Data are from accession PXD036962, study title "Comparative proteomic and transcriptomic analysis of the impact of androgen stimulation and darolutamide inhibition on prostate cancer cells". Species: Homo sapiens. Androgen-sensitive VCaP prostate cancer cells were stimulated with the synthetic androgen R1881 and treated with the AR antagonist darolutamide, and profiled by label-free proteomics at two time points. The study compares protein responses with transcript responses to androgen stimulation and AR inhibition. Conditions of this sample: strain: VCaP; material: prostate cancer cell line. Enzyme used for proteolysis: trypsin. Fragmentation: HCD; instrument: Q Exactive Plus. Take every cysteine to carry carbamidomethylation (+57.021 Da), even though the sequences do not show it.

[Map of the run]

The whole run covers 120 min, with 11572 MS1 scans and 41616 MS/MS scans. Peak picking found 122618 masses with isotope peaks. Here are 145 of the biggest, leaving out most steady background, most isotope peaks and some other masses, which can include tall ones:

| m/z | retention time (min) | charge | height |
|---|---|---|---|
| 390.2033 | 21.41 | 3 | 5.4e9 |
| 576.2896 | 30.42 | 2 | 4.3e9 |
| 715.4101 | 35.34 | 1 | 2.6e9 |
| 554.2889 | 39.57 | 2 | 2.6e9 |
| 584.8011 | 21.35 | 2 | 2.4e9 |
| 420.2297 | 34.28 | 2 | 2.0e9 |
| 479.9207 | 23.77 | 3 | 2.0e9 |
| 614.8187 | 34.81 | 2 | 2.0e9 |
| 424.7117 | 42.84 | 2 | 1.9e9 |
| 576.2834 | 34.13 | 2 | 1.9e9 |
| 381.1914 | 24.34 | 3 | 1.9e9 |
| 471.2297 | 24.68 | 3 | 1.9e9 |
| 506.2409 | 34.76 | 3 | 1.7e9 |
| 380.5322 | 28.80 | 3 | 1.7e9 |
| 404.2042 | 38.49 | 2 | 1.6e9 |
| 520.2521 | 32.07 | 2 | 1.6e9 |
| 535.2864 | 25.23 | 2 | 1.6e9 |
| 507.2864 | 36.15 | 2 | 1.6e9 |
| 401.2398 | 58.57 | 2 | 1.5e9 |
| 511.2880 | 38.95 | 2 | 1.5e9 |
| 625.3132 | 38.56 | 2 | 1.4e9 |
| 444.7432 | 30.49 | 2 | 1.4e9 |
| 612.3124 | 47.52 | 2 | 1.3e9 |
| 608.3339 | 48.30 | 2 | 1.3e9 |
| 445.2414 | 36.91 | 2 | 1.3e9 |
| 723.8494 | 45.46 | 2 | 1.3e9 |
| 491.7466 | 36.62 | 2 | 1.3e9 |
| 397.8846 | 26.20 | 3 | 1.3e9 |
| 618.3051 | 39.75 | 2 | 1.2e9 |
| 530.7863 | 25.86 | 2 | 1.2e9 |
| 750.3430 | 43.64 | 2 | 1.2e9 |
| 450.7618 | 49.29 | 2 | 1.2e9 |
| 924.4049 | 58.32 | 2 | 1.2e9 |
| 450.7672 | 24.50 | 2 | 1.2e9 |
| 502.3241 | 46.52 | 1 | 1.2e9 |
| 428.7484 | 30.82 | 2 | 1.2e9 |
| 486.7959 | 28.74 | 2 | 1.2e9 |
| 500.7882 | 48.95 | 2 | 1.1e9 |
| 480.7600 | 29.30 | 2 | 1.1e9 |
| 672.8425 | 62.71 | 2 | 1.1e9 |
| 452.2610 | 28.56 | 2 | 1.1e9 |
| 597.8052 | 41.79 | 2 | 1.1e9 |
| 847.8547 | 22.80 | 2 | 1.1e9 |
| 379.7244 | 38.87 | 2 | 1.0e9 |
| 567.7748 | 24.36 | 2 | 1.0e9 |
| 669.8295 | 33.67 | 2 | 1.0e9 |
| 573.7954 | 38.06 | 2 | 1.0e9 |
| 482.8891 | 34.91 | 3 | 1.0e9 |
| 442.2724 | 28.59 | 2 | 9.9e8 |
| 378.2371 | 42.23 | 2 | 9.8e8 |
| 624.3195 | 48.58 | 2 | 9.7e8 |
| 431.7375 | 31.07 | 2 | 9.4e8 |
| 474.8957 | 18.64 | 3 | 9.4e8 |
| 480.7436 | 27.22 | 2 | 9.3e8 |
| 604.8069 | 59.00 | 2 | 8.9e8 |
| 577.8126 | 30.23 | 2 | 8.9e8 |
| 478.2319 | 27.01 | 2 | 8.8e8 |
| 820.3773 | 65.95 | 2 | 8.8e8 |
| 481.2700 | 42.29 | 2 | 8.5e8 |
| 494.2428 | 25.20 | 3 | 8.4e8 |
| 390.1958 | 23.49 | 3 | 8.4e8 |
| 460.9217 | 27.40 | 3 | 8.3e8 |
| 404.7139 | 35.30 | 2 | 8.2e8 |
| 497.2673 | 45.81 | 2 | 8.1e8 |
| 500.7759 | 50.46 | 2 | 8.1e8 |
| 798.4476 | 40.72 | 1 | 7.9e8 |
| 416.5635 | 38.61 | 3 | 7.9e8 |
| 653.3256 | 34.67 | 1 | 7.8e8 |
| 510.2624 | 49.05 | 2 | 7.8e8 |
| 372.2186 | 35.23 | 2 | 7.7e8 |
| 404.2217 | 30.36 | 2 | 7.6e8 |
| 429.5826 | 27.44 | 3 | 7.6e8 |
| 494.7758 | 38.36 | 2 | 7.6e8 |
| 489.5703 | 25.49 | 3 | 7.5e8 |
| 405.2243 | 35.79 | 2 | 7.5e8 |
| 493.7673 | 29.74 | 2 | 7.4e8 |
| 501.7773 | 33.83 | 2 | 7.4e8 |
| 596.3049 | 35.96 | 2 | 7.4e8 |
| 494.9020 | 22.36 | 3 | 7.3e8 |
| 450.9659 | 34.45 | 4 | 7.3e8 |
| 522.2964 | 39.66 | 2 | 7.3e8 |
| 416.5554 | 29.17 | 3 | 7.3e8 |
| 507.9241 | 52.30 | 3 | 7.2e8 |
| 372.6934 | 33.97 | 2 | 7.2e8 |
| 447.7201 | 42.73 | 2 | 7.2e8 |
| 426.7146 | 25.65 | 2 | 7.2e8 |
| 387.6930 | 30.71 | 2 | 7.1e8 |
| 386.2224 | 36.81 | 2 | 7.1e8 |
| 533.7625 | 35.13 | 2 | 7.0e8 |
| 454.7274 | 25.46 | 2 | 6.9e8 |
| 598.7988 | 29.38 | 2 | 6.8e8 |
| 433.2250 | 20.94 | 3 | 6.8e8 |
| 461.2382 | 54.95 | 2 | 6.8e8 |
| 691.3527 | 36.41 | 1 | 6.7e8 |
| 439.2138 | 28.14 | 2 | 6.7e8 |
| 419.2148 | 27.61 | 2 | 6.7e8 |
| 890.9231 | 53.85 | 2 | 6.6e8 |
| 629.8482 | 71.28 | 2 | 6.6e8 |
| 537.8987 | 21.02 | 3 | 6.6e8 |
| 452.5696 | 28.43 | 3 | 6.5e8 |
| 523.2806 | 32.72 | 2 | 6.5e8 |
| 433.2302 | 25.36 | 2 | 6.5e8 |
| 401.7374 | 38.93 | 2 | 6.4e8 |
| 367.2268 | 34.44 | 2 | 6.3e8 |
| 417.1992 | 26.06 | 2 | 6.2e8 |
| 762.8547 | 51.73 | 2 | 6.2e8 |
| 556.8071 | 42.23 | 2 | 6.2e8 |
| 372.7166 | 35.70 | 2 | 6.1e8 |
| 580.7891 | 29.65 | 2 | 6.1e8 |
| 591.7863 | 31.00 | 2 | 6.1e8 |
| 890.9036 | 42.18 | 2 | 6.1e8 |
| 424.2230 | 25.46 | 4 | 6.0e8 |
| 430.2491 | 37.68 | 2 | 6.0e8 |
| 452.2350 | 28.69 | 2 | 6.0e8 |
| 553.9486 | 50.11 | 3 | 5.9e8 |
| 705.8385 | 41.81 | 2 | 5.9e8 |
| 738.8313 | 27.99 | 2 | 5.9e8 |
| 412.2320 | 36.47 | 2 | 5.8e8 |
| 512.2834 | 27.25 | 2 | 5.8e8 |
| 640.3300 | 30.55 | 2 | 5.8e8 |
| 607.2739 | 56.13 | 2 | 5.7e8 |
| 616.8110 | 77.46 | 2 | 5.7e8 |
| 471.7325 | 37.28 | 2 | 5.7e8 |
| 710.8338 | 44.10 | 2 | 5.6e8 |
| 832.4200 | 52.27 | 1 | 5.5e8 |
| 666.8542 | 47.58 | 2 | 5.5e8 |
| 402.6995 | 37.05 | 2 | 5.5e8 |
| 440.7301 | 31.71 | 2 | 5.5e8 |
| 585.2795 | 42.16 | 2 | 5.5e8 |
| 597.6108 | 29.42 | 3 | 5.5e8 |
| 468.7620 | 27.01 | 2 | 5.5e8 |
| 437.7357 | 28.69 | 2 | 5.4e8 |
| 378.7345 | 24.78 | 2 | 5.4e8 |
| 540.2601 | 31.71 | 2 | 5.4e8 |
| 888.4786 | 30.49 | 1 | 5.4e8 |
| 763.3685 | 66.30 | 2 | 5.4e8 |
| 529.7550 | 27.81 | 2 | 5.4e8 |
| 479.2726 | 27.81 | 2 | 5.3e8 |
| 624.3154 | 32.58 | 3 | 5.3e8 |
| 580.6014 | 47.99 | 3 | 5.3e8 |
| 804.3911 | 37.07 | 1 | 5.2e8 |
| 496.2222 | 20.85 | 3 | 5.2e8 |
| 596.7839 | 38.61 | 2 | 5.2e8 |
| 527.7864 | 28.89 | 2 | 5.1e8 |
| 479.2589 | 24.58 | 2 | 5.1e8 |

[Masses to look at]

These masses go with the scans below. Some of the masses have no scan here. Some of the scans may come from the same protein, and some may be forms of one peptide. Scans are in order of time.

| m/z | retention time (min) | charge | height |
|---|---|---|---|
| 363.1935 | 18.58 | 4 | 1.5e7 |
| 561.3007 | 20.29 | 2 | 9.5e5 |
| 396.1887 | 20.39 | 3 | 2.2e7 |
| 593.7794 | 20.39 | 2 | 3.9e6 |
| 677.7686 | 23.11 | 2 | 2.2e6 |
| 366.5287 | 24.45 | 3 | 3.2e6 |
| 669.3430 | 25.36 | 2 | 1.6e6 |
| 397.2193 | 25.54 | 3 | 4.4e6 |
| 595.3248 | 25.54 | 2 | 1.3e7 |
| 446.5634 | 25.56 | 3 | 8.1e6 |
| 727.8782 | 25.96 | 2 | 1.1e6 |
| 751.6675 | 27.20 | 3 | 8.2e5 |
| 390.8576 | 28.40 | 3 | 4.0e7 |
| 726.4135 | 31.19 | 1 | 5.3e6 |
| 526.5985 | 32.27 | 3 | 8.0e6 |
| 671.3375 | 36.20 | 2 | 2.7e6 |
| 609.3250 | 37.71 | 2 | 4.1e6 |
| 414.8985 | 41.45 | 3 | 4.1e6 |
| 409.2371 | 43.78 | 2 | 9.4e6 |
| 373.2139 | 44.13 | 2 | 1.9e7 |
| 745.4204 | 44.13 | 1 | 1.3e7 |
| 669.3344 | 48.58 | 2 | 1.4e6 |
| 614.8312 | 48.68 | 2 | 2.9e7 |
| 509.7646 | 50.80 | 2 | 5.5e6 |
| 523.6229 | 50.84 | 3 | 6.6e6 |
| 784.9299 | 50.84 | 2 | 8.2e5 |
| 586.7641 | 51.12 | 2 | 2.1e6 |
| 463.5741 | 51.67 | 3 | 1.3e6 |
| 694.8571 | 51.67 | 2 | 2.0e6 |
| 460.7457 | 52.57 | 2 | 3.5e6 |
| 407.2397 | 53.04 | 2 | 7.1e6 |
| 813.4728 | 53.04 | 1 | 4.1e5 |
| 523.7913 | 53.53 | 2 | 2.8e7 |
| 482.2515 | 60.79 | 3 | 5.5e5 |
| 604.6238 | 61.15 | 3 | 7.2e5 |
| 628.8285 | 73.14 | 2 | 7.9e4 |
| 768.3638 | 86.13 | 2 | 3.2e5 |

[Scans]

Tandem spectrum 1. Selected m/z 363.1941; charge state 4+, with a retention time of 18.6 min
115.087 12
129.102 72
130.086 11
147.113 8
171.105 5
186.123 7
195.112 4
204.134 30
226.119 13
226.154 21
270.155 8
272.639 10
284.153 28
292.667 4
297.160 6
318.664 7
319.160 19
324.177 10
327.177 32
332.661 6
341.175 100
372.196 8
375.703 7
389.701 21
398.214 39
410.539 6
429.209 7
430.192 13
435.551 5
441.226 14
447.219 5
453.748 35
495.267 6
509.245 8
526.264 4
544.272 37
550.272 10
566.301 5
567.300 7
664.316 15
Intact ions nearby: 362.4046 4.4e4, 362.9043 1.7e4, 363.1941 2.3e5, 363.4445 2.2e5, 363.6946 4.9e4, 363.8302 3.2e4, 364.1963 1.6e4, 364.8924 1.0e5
Likeliest peptide: (fo)-RRPENPKPQDGK (0.85)
From: Y-box-binding protein 1 (YBX1, P67809)
Peak annotations: 129.102 = y1-18, 130.086 = y1-17, 147.113 = y1, 171.105 = b2^2, 186.123 = y2-18, 204.134 = y2, 226.119 = internal PQ, 226.154 = internal PK, 272.639 = y5^2, 284.153 = b4^2, 319.160 = y3, 324.177 = b2-17, 332.661 = b5-17^2, 341.175 = b5^2, 389.701 = b6^2, 429.209 = y4-18, 430.192 = y4-17, 447.219 = y4, 453.748 = b7^2, 526.264 = y5-18, 544.272 = y5, 550.272 = b4-17, 566.301 = b9^2, 567.300 = b4, 664.316 = b5-17

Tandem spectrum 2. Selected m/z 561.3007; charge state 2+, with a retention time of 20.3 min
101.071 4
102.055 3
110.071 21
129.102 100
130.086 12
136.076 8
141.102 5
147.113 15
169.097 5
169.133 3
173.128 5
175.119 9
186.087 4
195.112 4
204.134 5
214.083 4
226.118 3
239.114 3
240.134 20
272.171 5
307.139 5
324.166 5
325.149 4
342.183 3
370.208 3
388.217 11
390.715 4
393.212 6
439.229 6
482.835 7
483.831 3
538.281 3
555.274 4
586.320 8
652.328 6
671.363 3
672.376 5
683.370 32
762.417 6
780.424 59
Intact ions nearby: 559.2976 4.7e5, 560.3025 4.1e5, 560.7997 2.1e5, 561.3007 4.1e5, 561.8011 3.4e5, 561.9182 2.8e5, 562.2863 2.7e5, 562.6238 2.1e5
Likeliest peptide: (fo)-GQKPPPTPSGK (0.85)
From: FERM, ARHGEF and pleckstrin domain-containing protein 1 (FARP1, Q9Y4F1)
Peak annotations: 101.071 = immonium Q, 129.102 = y1-18, 130.086 = y1-17, 147.113 = y1, 186.087 = a2, 195.112 = internal PP, 204.134 = y2, 214.083 = b2, 324.166 = b3-18, 325.149 = b3-17, 370.208 = y4-18, 388.217 = y4, 390.715 = y8^2, 393.212 = internal PPPT, 439.229 = b4, 586.320 = y6, 683.370 = y7, 762.417 = y8-18, 780.424 = y8

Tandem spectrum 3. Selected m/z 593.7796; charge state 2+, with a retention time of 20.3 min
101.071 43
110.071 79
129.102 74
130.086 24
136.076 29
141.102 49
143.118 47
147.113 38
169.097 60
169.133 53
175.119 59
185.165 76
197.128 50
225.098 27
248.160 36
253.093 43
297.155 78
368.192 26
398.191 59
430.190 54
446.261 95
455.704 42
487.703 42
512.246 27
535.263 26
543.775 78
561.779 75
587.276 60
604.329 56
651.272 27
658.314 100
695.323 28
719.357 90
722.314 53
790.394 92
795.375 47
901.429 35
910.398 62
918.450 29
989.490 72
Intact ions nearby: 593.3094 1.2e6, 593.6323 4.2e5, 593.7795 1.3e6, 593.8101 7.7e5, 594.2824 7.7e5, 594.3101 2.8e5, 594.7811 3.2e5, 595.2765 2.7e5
Likeliest peptide: VLDHAM(ox)EAER (0.99)
From: Spectrin beta chain, non-erythrocytic 2 (SPTBN2, O15020)
Peak annotations: 110.071 = immonium H, 175.119 = y1, 185.165 = a2, 398.191 = y7-64^2, 430.190 = y7^2, 455.704 = y8-64^2, 487.703 = y8^2, 561.779 = parent-64^2, 587.276 = y5-64, 651.272 = y5, 658.314 = y6-64, 722.314 = y6, 795.375 = y7-64, 910.398 = y8-64

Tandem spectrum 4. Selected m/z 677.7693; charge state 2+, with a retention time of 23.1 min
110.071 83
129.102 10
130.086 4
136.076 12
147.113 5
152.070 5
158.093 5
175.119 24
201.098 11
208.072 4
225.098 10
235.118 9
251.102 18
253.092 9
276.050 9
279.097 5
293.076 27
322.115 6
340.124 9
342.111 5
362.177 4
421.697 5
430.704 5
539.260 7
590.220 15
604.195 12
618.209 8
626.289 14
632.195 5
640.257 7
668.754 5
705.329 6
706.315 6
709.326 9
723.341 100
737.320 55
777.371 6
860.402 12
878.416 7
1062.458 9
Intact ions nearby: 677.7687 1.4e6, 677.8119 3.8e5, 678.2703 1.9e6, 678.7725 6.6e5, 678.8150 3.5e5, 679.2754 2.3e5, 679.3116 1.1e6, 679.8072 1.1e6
Likeliest peptide: no peptide assigned

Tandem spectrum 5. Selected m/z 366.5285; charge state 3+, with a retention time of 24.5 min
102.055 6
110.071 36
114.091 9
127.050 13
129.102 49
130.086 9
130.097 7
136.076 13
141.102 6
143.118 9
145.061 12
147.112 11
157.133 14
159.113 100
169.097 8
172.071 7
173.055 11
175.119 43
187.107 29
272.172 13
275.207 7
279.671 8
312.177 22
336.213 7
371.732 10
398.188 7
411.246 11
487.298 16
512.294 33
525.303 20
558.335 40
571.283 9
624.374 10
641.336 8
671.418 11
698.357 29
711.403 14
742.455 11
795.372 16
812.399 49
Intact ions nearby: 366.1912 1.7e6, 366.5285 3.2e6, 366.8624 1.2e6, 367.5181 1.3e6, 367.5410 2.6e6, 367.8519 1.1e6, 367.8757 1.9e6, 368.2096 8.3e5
Likeliest peptide: VSVNGETVHR (0.99)
From: LIM and calponin homology domains-containing protein 1 (LIMCH1, Q9UPQ0)
Peak annotations: 102.055 = immonium E, 110.071 = immonium H, 159.113 = a2, 169.097 = b2-18, 172.071 = internal NG, 175.119 = y1, 187.107 = b2, 312.177 = y2, 398.188 = y7-17^2, 411.246 = y3, 512.294 = y4, 641.336 = y5, 698.357 = y6, 795.372 = y7-17, 812.399 = y7

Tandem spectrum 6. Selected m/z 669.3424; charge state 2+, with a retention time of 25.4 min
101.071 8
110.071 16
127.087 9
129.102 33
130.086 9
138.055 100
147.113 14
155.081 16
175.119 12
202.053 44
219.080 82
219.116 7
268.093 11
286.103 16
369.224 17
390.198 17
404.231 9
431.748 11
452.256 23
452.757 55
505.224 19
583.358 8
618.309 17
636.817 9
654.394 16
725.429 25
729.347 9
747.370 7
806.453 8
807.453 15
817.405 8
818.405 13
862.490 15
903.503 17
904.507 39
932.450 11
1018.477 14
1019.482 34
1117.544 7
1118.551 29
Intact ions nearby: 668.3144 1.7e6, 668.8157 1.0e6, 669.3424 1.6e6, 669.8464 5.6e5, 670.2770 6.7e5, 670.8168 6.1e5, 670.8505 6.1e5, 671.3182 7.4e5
Likeliest peptide: STESAHAATLPPR (0.90)
From: Spectrin beta chain, non-erythrocytic 2 (SPTBN2, O15020)
Peak annotations: 110.071 = immonium H, 175.119 = y1, 369.224 = y3, 431.748 = y8^2, 583.358 = y5, 654.394 = y6, 725.429 = y7, 862.490 = y8
Likely co-fragmented peptide: AM(ox)VSNAQLDNEK/2 at m/z 668.31, with 147.113 = y1, 219.080 = b2, 390.198 = y3, 505.224 = y4, 618.309 = y5, 817.405 = y7, 1018.477 = y9, 1117.544 = y10

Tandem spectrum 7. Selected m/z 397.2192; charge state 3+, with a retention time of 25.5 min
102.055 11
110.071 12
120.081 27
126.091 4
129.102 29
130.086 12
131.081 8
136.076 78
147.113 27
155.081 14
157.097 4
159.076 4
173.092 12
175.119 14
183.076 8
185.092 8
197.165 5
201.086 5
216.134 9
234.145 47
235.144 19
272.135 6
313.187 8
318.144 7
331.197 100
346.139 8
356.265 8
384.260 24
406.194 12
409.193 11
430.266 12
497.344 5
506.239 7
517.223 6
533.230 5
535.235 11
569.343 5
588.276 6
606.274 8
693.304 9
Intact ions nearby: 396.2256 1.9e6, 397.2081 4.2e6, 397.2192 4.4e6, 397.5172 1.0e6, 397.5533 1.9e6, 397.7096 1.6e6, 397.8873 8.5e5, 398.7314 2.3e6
Likeliest peptide: KAAIISAEGDSK (0.99)
From: Prohibitin 1 (PHB1, P35232)
Peak annotations: 102.055 = immonium E, 129.102 = y1-18, 130.086 = y1-17, 147.113 = y1, 216.134 = y2-18, 234.145 = y2, 356.265 = a4, 384.260 = b4, 406.194 = y4, 497.344 = b5, 517.223 = y5-18, 535.235 = y5, 606.274 = y6, 693.304 = y7

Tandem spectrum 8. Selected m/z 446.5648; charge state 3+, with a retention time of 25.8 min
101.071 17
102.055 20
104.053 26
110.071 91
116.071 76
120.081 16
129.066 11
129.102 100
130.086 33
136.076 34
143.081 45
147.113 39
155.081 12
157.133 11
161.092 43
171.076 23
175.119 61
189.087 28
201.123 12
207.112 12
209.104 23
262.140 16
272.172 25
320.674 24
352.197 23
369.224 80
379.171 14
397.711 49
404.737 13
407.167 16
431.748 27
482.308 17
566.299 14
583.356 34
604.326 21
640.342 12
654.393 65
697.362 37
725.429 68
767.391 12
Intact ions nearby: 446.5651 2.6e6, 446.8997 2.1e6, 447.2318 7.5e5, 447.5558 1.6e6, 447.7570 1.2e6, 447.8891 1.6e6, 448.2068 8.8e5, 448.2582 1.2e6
The same neutral mass as scan 6, at another charge and at about the same time. The peaks in common include that scan's y1, y3, y5, y6, y7 and y8^2.
Likeliest peptide: STESAHAATLPPR (0.99)
From: Spectrin beta chain, non-erythrocytic 2 (SPTBN2, O15020)
Peak annotations: 102.055 = immonium E, 110.071 = immonium H, 143.081 = internal AA, 161.092 = a2, 171.076 = b2-18, 175.119 = y1, 189.087 = b2, 209.104 = internal AH, 272.172 = y2, 352.197 = y3-17, 369.224 = y3, 431.748 = y8^2, 482.308 = y4, 566.299 = y11-18^2, 583.356 = y5, 654.393 = y6, 725.429 = y7

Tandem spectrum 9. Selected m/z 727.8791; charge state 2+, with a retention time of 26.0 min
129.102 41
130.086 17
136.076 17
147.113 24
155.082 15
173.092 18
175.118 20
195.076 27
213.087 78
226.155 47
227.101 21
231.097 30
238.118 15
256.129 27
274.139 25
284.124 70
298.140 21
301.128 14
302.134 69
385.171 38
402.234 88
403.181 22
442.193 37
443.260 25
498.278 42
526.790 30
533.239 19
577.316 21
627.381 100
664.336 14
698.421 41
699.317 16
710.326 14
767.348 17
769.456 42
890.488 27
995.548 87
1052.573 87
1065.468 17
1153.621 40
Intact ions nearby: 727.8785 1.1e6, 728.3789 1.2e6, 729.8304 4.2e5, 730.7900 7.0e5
Likeliest peptide: (ac)-STATGPEAAPKPSAK (0.99)
From: Epidermal growth factor receptor kinase substrate 8-like protein 1 (EPS8L1, Q8TE68)
Peak annotations: 129.102 = y1-18, 130.086 = y1-17, 147.113 = y1, 155.082 = internal GP, 173.092 = internal TA, 213.087 = b2-18, 226.155 = internal PK, 227.101 = internal PE, 231.097 = b2, 238.118 = internal TGP-18, 256.129 = internal TGP, 274.139 = a3, 284.124 = b3-18, 298.140 = internal PEA, 302.134 = b3, 385.171 = b4-18, 402.234 = y4, 403.181 = b4, 442.193 = b5-18, 498.278 = y10^2, 526.790 = y11^2, 577.316 = y12^2, 627.381 = y6, 698.421 = y7, 769.456 = y8, 995.548 = y10, 1052.573 = y11, 1153.621 = y12

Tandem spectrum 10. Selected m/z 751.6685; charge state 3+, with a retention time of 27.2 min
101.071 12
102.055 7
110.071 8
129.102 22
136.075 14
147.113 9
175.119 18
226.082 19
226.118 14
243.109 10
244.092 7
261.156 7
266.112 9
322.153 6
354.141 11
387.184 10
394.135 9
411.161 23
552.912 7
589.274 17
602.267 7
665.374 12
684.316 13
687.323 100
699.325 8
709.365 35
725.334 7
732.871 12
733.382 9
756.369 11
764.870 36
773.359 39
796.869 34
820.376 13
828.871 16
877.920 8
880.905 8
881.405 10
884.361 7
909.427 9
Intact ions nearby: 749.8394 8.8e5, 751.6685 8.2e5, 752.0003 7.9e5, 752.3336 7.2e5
Likeliest peptide: ENQGPAPQGMIM(diox)GHPPQEM(ox)R (0.30); else ENQGPAPQGM(diox)IMGHPPQEM(ox)R (0.10)
Positional isomers that this scan does not fully resolve.
From: pre-mRNA 3' end processing protein WDR33 (WDR33, Q9C0J8), if the peptide is right
Peak annotations (first sequence): 101.071 = immonium Q, 102.055 = a1, 110.071 = immonium H, 175.119 = y1, 226.082 = b2-18, 226.118 = internal GPA, 244.092 = b2, 322.153 = y2, 354.141 = b3-18, 387.184 = y6^2, 411.161 = b4-18, 709.365 = y6-64, 773.359 = y6, 796.869 = y14-64^2, 828.871 = y14^2

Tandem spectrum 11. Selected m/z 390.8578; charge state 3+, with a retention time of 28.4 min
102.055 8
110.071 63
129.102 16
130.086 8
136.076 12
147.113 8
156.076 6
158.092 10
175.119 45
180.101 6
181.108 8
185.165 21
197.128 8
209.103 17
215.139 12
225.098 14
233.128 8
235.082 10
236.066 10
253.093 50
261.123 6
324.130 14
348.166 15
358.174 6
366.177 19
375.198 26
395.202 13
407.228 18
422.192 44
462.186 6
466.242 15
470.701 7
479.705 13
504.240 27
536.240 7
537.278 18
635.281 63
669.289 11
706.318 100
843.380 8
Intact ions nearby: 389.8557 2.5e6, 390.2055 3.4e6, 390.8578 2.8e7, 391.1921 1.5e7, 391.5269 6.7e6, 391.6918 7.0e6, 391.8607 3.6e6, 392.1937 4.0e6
Compared with scan 3, the neutral mass is about 15.99 Da lighter. The peaks in common include that scan's y1. Moved by the same mass, divided by the ion's charge: scan 3's y5 to 635.281, y6 to 706.318, y7^2 to 422.192, y8^2 to 479.705.
Likeliest peptide: VLDHAMEAER (0.99)
From: Spectrin beta chain, non-erythrocytic 2 (SPTBN2, O15020)
Peak annotations: 102.055 = immonium E, 110.071 = immonium H, 158.092 = y1-17, 175.119 = y1, 181.108 = internal HA-28, 185.165 = a2, 209.103 = internal HA, 225.098 = internal DH-28, 233.128 = b4^2, 253.093 = internal DH, 324.130 = internal DHA, 358.174 = y3-17, 366.177 = internal LDH, 375.198 = y3, 422.192 = y7^2, 470.701 = y8-18^2, 479.705 = y8^2, 504.240 = y4, 635.281 = y5, 706.318 = y6, 843.380 = y7

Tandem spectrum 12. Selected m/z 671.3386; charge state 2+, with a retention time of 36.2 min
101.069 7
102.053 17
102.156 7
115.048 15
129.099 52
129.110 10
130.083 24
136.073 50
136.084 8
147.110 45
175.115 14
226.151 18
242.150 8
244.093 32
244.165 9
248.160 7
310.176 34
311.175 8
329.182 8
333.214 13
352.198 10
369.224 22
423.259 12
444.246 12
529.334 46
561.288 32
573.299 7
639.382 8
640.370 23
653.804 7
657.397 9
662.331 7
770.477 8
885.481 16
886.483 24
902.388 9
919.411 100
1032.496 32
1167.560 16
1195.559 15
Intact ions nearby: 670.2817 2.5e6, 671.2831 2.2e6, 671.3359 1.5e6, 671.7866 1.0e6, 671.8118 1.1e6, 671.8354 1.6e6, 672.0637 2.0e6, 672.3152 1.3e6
Likeliest peptide: RDSLTGSSDLYK (0.90)
From: Pumilio homolog 1 (PUM1, Q14671)
Peak annotations: 310.176 = y2, 423.259 = y3, 573.299 = b5, 662.331 = parent-18^2, 902.388 = b9-17, 919.411 = b9, 1032.496 = b10, 1167.560 = y11-18, 1195.559 = b11

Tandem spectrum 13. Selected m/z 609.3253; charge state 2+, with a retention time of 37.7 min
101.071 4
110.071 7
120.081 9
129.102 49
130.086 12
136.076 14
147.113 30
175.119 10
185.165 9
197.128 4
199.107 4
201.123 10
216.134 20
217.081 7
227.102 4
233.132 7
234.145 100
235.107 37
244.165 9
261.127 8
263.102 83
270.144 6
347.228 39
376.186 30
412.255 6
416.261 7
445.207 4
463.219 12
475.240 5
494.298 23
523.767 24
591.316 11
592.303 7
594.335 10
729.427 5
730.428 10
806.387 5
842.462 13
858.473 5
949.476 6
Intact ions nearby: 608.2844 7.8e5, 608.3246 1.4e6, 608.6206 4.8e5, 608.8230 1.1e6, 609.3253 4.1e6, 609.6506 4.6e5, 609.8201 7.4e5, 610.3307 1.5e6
Likeliest peptide: unknown

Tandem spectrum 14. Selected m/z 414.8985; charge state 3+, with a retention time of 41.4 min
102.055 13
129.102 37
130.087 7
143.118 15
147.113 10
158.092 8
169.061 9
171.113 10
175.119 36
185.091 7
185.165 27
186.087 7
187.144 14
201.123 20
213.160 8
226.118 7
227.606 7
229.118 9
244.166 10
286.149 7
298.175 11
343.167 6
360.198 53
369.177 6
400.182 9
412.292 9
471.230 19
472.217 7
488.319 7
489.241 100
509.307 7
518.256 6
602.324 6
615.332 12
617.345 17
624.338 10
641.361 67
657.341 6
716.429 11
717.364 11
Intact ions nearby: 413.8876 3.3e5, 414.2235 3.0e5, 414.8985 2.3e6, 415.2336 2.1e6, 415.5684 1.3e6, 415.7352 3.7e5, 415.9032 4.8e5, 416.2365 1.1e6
Likeliest peptide: KLGINDIEGQR (0.99)
From: AT-rich interactive domain-containing protein 2 (ARID2, Q68CP9)
Peak annotations: 102.055 = immonium E, 143.118 = internal LG-28, 158.092 = y1-17, 171.113 = internal LG, 175.119 = y1, 186.087 = internal GQ, 201.123 = internal DI-28, 229.118 = internal DI, 286.149 = y2-17, 360.198 = y3, 400.182 = internal GIND, 412.292 = b4, 471.230 = y4-18, 472.217 = y4-17, 489.241 = y4, 509.307 = b5-17, 602.324 = y5, 624.338 = b6-17, 641.361 = b6

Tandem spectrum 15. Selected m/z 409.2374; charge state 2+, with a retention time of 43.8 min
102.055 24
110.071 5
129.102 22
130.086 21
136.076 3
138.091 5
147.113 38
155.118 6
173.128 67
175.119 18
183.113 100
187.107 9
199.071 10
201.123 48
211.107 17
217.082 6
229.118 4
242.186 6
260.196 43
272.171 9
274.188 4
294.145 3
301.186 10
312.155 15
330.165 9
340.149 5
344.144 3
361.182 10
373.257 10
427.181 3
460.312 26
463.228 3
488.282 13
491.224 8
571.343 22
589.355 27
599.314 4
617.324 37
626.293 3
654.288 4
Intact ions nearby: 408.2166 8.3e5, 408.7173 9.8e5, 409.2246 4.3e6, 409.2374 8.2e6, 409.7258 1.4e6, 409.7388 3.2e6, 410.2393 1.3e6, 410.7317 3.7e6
Likeliest peptide: EVESLIK (0.80); else EVESILK (0.15)
I/L variants: identical fragment masses.
From: Spectrin beta chain, non-erythrocytic 2 (SPTBN2, O15020) (or a close relative)
Peak annotations (first sequence): 102.055 = a1, 129.102 = y1-18, 130.086 = y1-17, 147.113 = y1, 199.071 = internal ES-18, 201.123 = a2, 211.107 = b2-18, 217.082 = internal ES, 229.118 = b2, 242.186 = y2-18, 260.196 = y2, 330.165 = a3, 340.149 = b3-18, 427.181 = b4-18, 460.312 = y4, 571.343 = y5-18, 589.355 = y5

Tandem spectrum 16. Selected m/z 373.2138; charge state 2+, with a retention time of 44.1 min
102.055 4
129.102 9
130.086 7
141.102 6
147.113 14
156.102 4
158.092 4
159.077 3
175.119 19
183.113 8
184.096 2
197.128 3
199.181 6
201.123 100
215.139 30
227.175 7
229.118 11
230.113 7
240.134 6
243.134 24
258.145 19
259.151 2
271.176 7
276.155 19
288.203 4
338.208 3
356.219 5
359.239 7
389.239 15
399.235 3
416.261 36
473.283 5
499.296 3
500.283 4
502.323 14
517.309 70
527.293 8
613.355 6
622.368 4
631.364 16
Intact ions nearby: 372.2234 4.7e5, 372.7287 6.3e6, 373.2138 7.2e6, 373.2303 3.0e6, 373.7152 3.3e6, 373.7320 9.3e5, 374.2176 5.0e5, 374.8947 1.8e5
Likeliest peptide: DLTGALR (0.99)
From: Spectrin beta chain, non-erythrocytic 2 (SPTBN2, O15020)
Peak annotations: 158.092 = y1-17, 159.077 = internal TG, 175.119 = y1, 197.128 = internal LT-18, 201.123 = a2, 215.139 = internal LT, 229.118 = b2, 230.113 = internal TGA, 271.176 = y2-17, 288.203 = y2, 359.239 = y3, 399.235 = y4-17, 416.261 = y4, 499.296 = y5-18, 500.283 = y5-17, 517.309 = y5

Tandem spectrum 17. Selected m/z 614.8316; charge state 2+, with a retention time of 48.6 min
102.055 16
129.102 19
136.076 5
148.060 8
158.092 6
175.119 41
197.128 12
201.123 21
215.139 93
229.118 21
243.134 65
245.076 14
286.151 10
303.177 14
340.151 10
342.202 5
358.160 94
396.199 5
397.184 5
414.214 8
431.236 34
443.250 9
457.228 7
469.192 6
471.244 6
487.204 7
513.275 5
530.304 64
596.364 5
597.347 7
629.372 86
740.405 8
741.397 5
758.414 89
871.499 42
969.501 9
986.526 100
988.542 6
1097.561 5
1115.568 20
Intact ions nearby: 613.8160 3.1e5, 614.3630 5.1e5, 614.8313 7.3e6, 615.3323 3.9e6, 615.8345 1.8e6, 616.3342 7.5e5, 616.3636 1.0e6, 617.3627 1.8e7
Likeliest peptide: LEDLEVVQQR (0.99)
From: Spectrin beta chain, non-erythrocytic 2 (SPTBN2, O15020)
Peak annotations: 102.055 = immonium E, 158.092 = y1-17, 175.119 = y1, 201.123 = internal DL-28, 215.139 = a2, 229.118 = internal DL, 243.134 = b2, 245.076 = internal ED, 286.151 = y2-17, 303.177 = y2, 340.151 = b3-18, 342.202 = internal LEV, 358.160 = b3, 414.214 = y3-17, 431.236 = y3, 443.250 = a4, 457.228 = internal DLEV, 471.244 = b4, 487.204 = internal EDLE, 513.275 = y4-17, 530.304 = y4, 629.372 = y5, 740.405 = y6-18, 758.414 = y6, 871.499 = y7, 969.501 = y8-17, 986.526 = y8, 1097.561 = y9-18, 1115.568 = y9

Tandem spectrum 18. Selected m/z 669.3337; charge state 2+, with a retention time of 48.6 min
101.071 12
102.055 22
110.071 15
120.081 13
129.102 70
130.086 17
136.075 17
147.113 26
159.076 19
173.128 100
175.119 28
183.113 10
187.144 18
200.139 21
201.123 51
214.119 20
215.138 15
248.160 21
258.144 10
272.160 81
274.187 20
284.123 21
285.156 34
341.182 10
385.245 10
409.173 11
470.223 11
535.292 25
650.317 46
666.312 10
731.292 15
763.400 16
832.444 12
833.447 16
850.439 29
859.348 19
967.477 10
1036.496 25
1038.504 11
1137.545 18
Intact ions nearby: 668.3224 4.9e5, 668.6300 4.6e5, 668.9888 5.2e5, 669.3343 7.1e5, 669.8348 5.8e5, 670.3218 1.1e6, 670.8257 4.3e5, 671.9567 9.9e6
Likeliest peptide: SLTGESLN(deam)GMVTK (0.99)
From: Probable helicase with zinc finger domain (HELZ, P42694)
Peak annotations: 102.055 = immonium E, 129.102 = y1-18, 130.086 = y1-17, 147.113 = y1, 159.076 = internal TG, 173.128 = a2, 183.113 = b2-18, 187.144 = internal LT-28, 201.123 = b2, 215.138 = internal LT, 248.160 = y2, 272.160 = internal LTG, 341.182 = b4-18, 470.223 = b5-18, 535.292 = y5, 650.317 = y6, 763.400 = y7, 850.439 = y8, 1036.496 = y10, 1137.545 = y11

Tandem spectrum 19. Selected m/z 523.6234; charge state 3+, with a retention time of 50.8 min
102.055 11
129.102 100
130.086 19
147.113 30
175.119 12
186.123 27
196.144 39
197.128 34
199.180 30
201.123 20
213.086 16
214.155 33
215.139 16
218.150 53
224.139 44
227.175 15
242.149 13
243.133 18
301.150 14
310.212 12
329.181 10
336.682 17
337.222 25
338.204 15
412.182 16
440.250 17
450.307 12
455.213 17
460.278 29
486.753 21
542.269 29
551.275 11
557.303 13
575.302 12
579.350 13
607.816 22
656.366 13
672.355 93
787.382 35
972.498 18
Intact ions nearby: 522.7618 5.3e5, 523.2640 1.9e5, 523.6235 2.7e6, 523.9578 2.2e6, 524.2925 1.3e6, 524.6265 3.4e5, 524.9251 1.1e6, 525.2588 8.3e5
Likeliest peptide: QLILEGKDPDLEAK (0.99)
From: Probable ATP-dependent RNA helicase DDX49 (DDX49, Q9Y6V7)
Peak annotations: 102.055 = immonium E, 129.102 = y1-18, 130.086 = y1-17, 147.113 = y1, 186.123 = internal GK, 199.180 = internal LI-28, 201.123 = y2-17, 213.086 = internal DP, 214.155 = a2, 215.139 = internal LE-28, 218.150 = y2, 224.139 = b2-18, 227.175 = internal LI, 242.149 = b2, 243.133 = internal LE, 301.150 = internal GKD, 329.181 = y3-18, 336.682 = y6^2, 337.222 = b3-18, 338.204 = b3-17, 440.250 = b8-18^2, 450.307 = b4-18, 455.213 = internal PDLE, 460.278 = y4, 486.753 = y9^2, 542.269 = y10-18^2, 551.275 = y10^2, 575.302 = y5, 579.350 = b5-18, 607.816 = y11^2, 672.355 = y6, 787.382 = y7, 972.498 = y9

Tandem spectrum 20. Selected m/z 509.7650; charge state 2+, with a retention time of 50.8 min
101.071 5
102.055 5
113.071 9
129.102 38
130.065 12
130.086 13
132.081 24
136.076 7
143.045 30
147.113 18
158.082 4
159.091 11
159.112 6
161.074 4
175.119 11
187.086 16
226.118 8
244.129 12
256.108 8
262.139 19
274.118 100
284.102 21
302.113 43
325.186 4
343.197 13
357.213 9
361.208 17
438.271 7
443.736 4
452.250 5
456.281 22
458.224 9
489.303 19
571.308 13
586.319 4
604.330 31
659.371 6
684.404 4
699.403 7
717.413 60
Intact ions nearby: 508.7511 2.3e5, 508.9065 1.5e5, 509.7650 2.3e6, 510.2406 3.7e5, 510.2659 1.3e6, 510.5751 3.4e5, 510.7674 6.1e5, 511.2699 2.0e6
Likeliest peptide: DWLDKVDK (0.99)
From: Spectrin beta chain, non-erythrocytic 2 (SPTBN2, O15020)
Peak annotations: 129.102 = y1-18, 130.086 = y1-17, 147.113 = y1, 159.091 = immonium W, 244.129 = y2-18, 262.139 = y2, 274.118 = a2, 284.102 = b2-18, 302.113 = b2, 343.197 = y3-18, 357.213 = internal LDK, 361.208 = y3, 443.736 = y7-17^2, 452.250 = y7^2, 456.281 = internal LDKV, 458.224 = internal DKVD, 489.303 = y4, 586.319 = y5-18, 604.330 = y5, 699.403 = y6-18, 717.413 = y6

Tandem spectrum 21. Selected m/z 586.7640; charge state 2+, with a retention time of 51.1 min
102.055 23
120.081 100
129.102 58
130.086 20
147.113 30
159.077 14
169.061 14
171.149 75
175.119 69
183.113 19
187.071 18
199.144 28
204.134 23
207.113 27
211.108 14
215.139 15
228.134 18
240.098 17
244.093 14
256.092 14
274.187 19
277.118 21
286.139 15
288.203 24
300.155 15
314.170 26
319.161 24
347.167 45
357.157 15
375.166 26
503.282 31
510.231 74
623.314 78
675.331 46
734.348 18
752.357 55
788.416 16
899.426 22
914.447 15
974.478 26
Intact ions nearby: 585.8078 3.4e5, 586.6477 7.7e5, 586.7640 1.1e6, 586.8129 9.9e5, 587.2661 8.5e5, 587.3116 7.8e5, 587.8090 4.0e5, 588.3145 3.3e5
Likeliest peptide: EGSFELYGDR (0.99)
From: Protein OSCP1 (OSCP1, Q8WVF1)
Peak annotations: 102.055 = a1, 120.081 = immonium F, 159.077 = a2, 169.061 = b2-18, 175.119 = y1, 187.071 = b2, 256.092 = b3-18, 277.118 = internal FE, 347.167 = y3, 510.231 = y4, 623.314 = y5, 734.348 = y6-18, 752.357 = y6, 899.426 = y7

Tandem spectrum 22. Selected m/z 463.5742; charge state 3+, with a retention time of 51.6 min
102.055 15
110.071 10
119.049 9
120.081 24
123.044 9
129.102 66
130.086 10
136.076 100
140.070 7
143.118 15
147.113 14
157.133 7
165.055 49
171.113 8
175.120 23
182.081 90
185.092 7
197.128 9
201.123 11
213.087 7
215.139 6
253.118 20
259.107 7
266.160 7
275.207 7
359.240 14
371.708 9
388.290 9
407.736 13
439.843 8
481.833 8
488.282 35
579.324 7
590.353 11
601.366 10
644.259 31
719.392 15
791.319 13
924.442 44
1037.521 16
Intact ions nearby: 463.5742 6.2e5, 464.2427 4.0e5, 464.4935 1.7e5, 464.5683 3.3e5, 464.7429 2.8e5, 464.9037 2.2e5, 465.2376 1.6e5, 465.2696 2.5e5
Likeliest peptide: KHEAIETDIVAY (0.99)
From: Spectrin beta chain, non-erythrocytic 2 (SPTBN2, O15020)
Peak annotations: 102.055 = immonium E, 110.071 = immonium H, 136.076 = immonium Y, 182.081 = y1, 253.118 = y2, 266.160 = b2, 579.324 = b5, 924.442 = b8, 1037.521 = b9

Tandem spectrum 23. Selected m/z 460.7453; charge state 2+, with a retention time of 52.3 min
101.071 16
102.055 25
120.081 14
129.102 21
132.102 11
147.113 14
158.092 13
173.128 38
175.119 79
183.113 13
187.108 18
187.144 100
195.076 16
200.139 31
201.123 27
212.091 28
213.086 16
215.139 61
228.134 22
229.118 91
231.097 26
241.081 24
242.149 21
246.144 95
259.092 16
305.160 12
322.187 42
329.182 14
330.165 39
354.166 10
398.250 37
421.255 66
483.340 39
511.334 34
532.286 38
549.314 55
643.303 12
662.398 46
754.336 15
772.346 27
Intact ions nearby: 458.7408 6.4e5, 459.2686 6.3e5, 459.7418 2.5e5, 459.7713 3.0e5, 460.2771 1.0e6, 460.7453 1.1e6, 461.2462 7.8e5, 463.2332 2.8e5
Likeliest peptide: EELQVFR (0.99)
From: pre-mRNA 3' end processing protein WDR33 (WDR33, Q9C0J8)
Peak annotations: 101.071 = immonium Q, 102.055 = a1, 120.081 = immonium F, 158.092 = y1-17, 175.119 = y1, 231.097 = a2, 241.081 = b2-18, 259.092 = b2, 305.160 = y2-17, 322.187 = y2, 354.166 = b3-18, 421.255 = y3, 532.286 = y4-17, 549.314 = y4, 662.398 = y5

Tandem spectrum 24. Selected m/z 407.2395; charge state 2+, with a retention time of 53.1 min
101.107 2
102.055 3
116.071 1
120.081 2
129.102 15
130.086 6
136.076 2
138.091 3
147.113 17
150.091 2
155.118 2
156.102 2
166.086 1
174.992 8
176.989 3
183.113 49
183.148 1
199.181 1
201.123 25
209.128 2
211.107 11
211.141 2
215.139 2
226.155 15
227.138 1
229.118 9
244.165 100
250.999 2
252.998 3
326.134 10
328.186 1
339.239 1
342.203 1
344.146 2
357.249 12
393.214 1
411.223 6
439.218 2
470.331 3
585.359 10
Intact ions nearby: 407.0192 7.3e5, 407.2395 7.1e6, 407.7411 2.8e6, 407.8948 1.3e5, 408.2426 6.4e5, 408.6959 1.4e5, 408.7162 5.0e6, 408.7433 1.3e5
Likeliest peptide: EVDLIPK (0.99)
From: WASH complex subunit 2A (WASHC2A, Q641Q2) (or a close relative)
Peak annotations: 101.107 = immonium K, 102.055 = a1, 129.102 = y1-18, 130.086 = y1-17, 147.113 = y1, 201.123 = a2, 211.107 = b2-18, 226.155 = y2-18, 227.138 = y2-17, 229.118 = b2, 244.165 = y2, 326.134 = b3-18, 328.186 = internal VDL, 339.239 = y3-18, 342.203 = internal DLI, 344.146 = b3, 357.249 = y3, 439.218 = b4-18, 470.331 = y4, 585.359 = y5

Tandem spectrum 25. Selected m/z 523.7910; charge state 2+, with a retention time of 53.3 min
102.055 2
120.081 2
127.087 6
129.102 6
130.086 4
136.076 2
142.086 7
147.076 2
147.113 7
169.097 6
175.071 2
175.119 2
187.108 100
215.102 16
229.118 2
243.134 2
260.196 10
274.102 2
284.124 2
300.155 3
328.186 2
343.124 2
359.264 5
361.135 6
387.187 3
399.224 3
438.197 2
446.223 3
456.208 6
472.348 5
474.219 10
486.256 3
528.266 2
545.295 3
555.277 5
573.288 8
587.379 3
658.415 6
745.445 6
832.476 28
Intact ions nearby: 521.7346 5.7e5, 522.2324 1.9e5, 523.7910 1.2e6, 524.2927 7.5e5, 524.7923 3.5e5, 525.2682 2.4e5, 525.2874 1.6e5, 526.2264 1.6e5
Likeliest peptide: DVSSADLVIK (0.99)
From: Spectrin beta chain, non-erythrocytic 2 (SPTBN2, O15020)
Peak annotations: 129.102 = y1-18, 130.086 = y1-17, 147.076 = internal SS-28, 147.113 = y1, 175.071 = internal SS, 187.108 = a2, 215.102 = b2, 229.118 = internal DL, 260.196 = y2, 274.102 = internal SAD, 284.124 = b3-18, 300.155 = internal ADL, 328.186 = internal DLV, 359.264 = y3, 361.135 = internal SSAD, 387.187 = internal SADL, 399.224 = internal ADLV, 472.348 = y4, 587.379 = y5, 658.415 = y6, 745.445 = y7, 832.476 = y8

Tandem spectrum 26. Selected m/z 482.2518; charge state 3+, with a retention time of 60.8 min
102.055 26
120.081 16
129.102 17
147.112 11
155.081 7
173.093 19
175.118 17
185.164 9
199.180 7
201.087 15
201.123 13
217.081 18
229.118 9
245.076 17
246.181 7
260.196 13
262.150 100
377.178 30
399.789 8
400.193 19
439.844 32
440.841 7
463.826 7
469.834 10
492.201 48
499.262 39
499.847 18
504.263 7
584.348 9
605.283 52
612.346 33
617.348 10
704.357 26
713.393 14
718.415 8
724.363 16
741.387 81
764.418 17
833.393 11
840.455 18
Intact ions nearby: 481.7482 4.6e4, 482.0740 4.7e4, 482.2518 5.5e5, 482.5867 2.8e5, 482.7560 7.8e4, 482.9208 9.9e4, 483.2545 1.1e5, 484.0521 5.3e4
Likeliest peptide: QRDVLEVLDDSR (0.99)
From: Epidermal growth factor receptor kinase substrate 8-like protein 1 (EPS8L1, Q8TE68)
Peak annotations: 102.055 = immonium E, 175.118 = y1, 201.123 = internal EV-28, 229.118 = internal EV, 262.150 = y2, 377.178 = y3, 400.193 = b3, 492.201 = y4, 499.262 = b4, 584.348 = a5, 605.283 = y5, 612.346 = b5, 704.357 = y6, 713.393 = a6, 724.363 = b6-17, 741.387 = b6, 833.393 = y7, 840.455 = b7

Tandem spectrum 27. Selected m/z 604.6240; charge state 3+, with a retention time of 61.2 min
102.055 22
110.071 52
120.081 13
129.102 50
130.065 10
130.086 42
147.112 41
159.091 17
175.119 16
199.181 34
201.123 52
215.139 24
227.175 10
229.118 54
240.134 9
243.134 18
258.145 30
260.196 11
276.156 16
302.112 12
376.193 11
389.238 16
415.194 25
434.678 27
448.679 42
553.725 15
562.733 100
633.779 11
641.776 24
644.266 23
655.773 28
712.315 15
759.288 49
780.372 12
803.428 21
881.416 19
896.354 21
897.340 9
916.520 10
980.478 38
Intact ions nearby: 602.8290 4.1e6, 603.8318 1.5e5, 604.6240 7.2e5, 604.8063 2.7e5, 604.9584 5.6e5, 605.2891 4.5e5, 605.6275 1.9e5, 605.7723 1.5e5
Likeliest peptide: ERDQDDHIDWLLEK (0.99)
From: Vacuolar protein sorting-associated protein 41 homolog (VPS41, P49754)
Peak annotations: 102.055 = a1, 110.071 = immonium H, 129.102 = y1-18, 130.065 = y2-17^2, 130.086 = y1-17, 147.112 = y1, 159.091 = immonium W, 199.181 = internal LL-28, 201.123 = internal ID-28, 215.139 = internal LE-28, 227.175 = internal LL, 229.118 = internal ID, 243.134 = internal LE, 258.145 = y2-18, 276.156 = y2, 302.112 = internal DW, 389.238 = y3, 415.194 = internal IDW, 448.679 = b7^2, 553.725 = b9-18^2, 562.733 = b9^2, 644.266 = b5, 655.773 = b10^2, 712.315 = b11^2, 759.288 = b6, 803.428 = y6, 896.354 = b7, 916.520 = y7

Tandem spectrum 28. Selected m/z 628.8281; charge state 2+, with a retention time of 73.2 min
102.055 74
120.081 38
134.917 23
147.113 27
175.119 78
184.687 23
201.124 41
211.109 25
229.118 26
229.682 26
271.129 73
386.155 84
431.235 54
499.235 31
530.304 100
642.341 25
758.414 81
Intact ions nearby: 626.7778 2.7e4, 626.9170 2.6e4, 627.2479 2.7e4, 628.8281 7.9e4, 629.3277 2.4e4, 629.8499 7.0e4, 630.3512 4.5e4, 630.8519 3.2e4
Against scan 17, this peptide measures about 27.99 Da heavier. Recurring here: that scan's y1, y3, y4 and y6. Moved by the same mass: scan 17's b2 to 271.129, b3 to 386.155, b4 to 499.235.
Likeliest peptide: (fo)-LEDLEVVQQR (0.90)
From: Spectrin beta chain, non-erythrocytic 2 (SPTBN2, O15020)
Peak annotations: 102.055 = immonium E, 175.119 = y1, 201.124 = internal DL-28, 229.118 = internal DL, 271.129 = b2, 386.155 = b3, 431.235 = y3, 499.235 = b4, 530.304 = y4, 758.414 = y6

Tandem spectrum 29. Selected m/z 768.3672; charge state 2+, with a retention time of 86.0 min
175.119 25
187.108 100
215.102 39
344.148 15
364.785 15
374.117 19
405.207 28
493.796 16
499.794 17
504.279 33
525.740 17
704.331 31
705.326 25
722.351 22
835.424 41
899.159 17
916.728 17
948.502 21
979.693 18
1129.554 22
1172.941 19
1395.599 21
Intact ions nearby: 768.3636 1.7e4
Likeliest peptide: DVEDEILW(diox)VTER (0.90)
From: Spectrin beta chain, non-erythrocytic 2 (SPTBN2, O15020)
Peak annotations: 175.119 = y1, 187.108 = a2, 215.102 = b2, 344.148 = b3, 374.117 = internal EDE, 405.207 = y3, 504.279 = y4, 704.331 = y5-18, 705.326 = y5-17, 722.351 = y5, 835.424 = y6, 948.502 = y7

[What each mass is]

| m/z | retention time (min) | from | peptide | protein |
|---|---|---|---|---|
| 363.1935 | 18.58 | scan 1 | (fo)-RRPENPKPQDGK | YBX1 |
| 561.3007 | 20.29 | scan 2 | (fo)-GQKPPPTPSGK | FARP1 |
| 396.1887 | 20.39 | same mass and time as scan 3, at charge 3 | VLDHAM(ox)EAER | SPTBN2 |
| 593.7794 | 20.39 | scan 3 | VLDHAM(ox)EAER | SPTBN2 |
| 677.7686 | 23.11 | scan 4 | not assigned | - |
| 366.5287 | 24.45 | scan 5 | VSVNGETVHR | LIMCH1 |
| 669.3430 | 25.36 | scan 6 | STESAHAATLPPR | SPTBN2 |
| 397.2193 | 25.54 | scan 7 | KAAIISAEGDSK | PHB1 |
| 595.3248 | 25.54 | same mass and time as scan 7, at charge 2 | KAAIISAEGDSK | PHB1 |
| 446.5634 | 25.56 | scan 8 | STESAHAATLPPR | SPTBN2 |
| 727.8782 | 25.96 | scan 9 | (ac)-STATGPEAAPKPSAK | EPS8L1 |
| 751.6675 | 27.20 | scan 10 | ENQGPAPQGMIM(diox)GHPPQEM(ox)R (only a guess) | WDR33, if the peptide is right |
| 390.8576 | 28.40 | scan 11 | VLDHAMEAER | SPTBN2 |
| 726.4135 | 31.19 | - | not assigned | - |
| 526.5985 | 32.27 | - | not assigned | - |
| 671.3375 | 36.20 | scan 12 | RDSLTGSSDLYK | PUM1 |
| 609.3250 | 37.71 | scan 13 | not assigned | - |
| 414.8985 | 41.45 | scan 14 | KLGINDIEGQR | ARID2 |
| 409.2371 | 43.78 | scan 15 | EVESLIK (I or L uncertain) | SPTBN2 (or a close relative) |
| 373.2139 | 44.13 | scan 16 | DLTGALR | SPTBN2 |
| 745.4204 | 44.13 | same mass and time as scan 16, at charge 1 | DLTGALR | SPTBN2 |
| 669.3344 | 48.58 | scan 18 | SLTGESLN(deam)GMVTK | HELZ |
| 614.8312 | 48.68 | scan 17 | LEDLEVVQQR | SPTBN2 |
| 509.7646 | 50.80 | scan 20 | DWLDKVDK | SPTBN2 |
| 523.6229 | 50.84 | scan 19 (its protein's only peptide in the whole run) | QLILEGKDPDLEAK | DDX49 (rests on one peptide) |
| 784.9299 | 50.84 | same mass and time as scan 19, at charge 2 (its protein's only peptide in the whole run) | QLILEGKDPDLEAK | DDX49 (rests on one peptide) |
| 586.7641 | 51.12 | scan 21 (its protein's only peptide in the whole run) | EGSFELYGDR | OSCP1 (rests on one peptide) |
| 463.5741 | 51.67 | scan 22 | KHEAIETDIVAY | SPTBN2 |
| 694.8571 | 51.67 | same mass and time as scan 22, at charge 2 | KHEAIETDIVAY | SPTBN2 |
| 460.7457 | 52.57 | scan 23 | EELQVFR | WDR33 |
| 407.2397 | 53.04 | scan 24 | EVDLIPK | WASHC2A (or a close relative) |
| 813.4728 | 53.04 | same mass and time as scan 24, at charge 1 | EVDLIPK | WASHC2A (or a close relative) |
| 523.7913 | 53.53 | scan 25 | DVSSADLVIK | SPTBN2 |
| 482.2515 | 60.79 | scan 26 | QRDVLEVLDDSR | EPS8L1 |
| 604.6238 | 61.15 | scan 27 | ERDQDDHIDWLLEK | VPS41 |
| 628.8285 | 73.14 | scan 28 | (fo)-LEDLEVVQQR | SPTBN2 |
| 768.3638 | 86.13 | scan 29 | DVEDEILW(diox)VTER | SPTBN2 |

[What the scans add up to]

- Scans 3, 6, 8, 11, 15, 16, 17, 20, 22, 25, 28 and 29: 9 peptides of Spectrin beta chain, non-erythrocytic 2 (SPTBN2, O15020). These scans cover residues 296-305, 466-477, 672-678, 884-893, 1331-1338, 1496-1507, 1938-1947, 2047-2053 and 2199-2211 of its 2390 residues. 1 of the peptides could also come from a close relative.
- Scans 9 and 26: 2 peptides of Epidermal growth factor receptor kinase substrate 8-like protein 1 (EPS8L1, Q8TE68). These scans cover residues 2-16 and 501-512 of its 723 residues.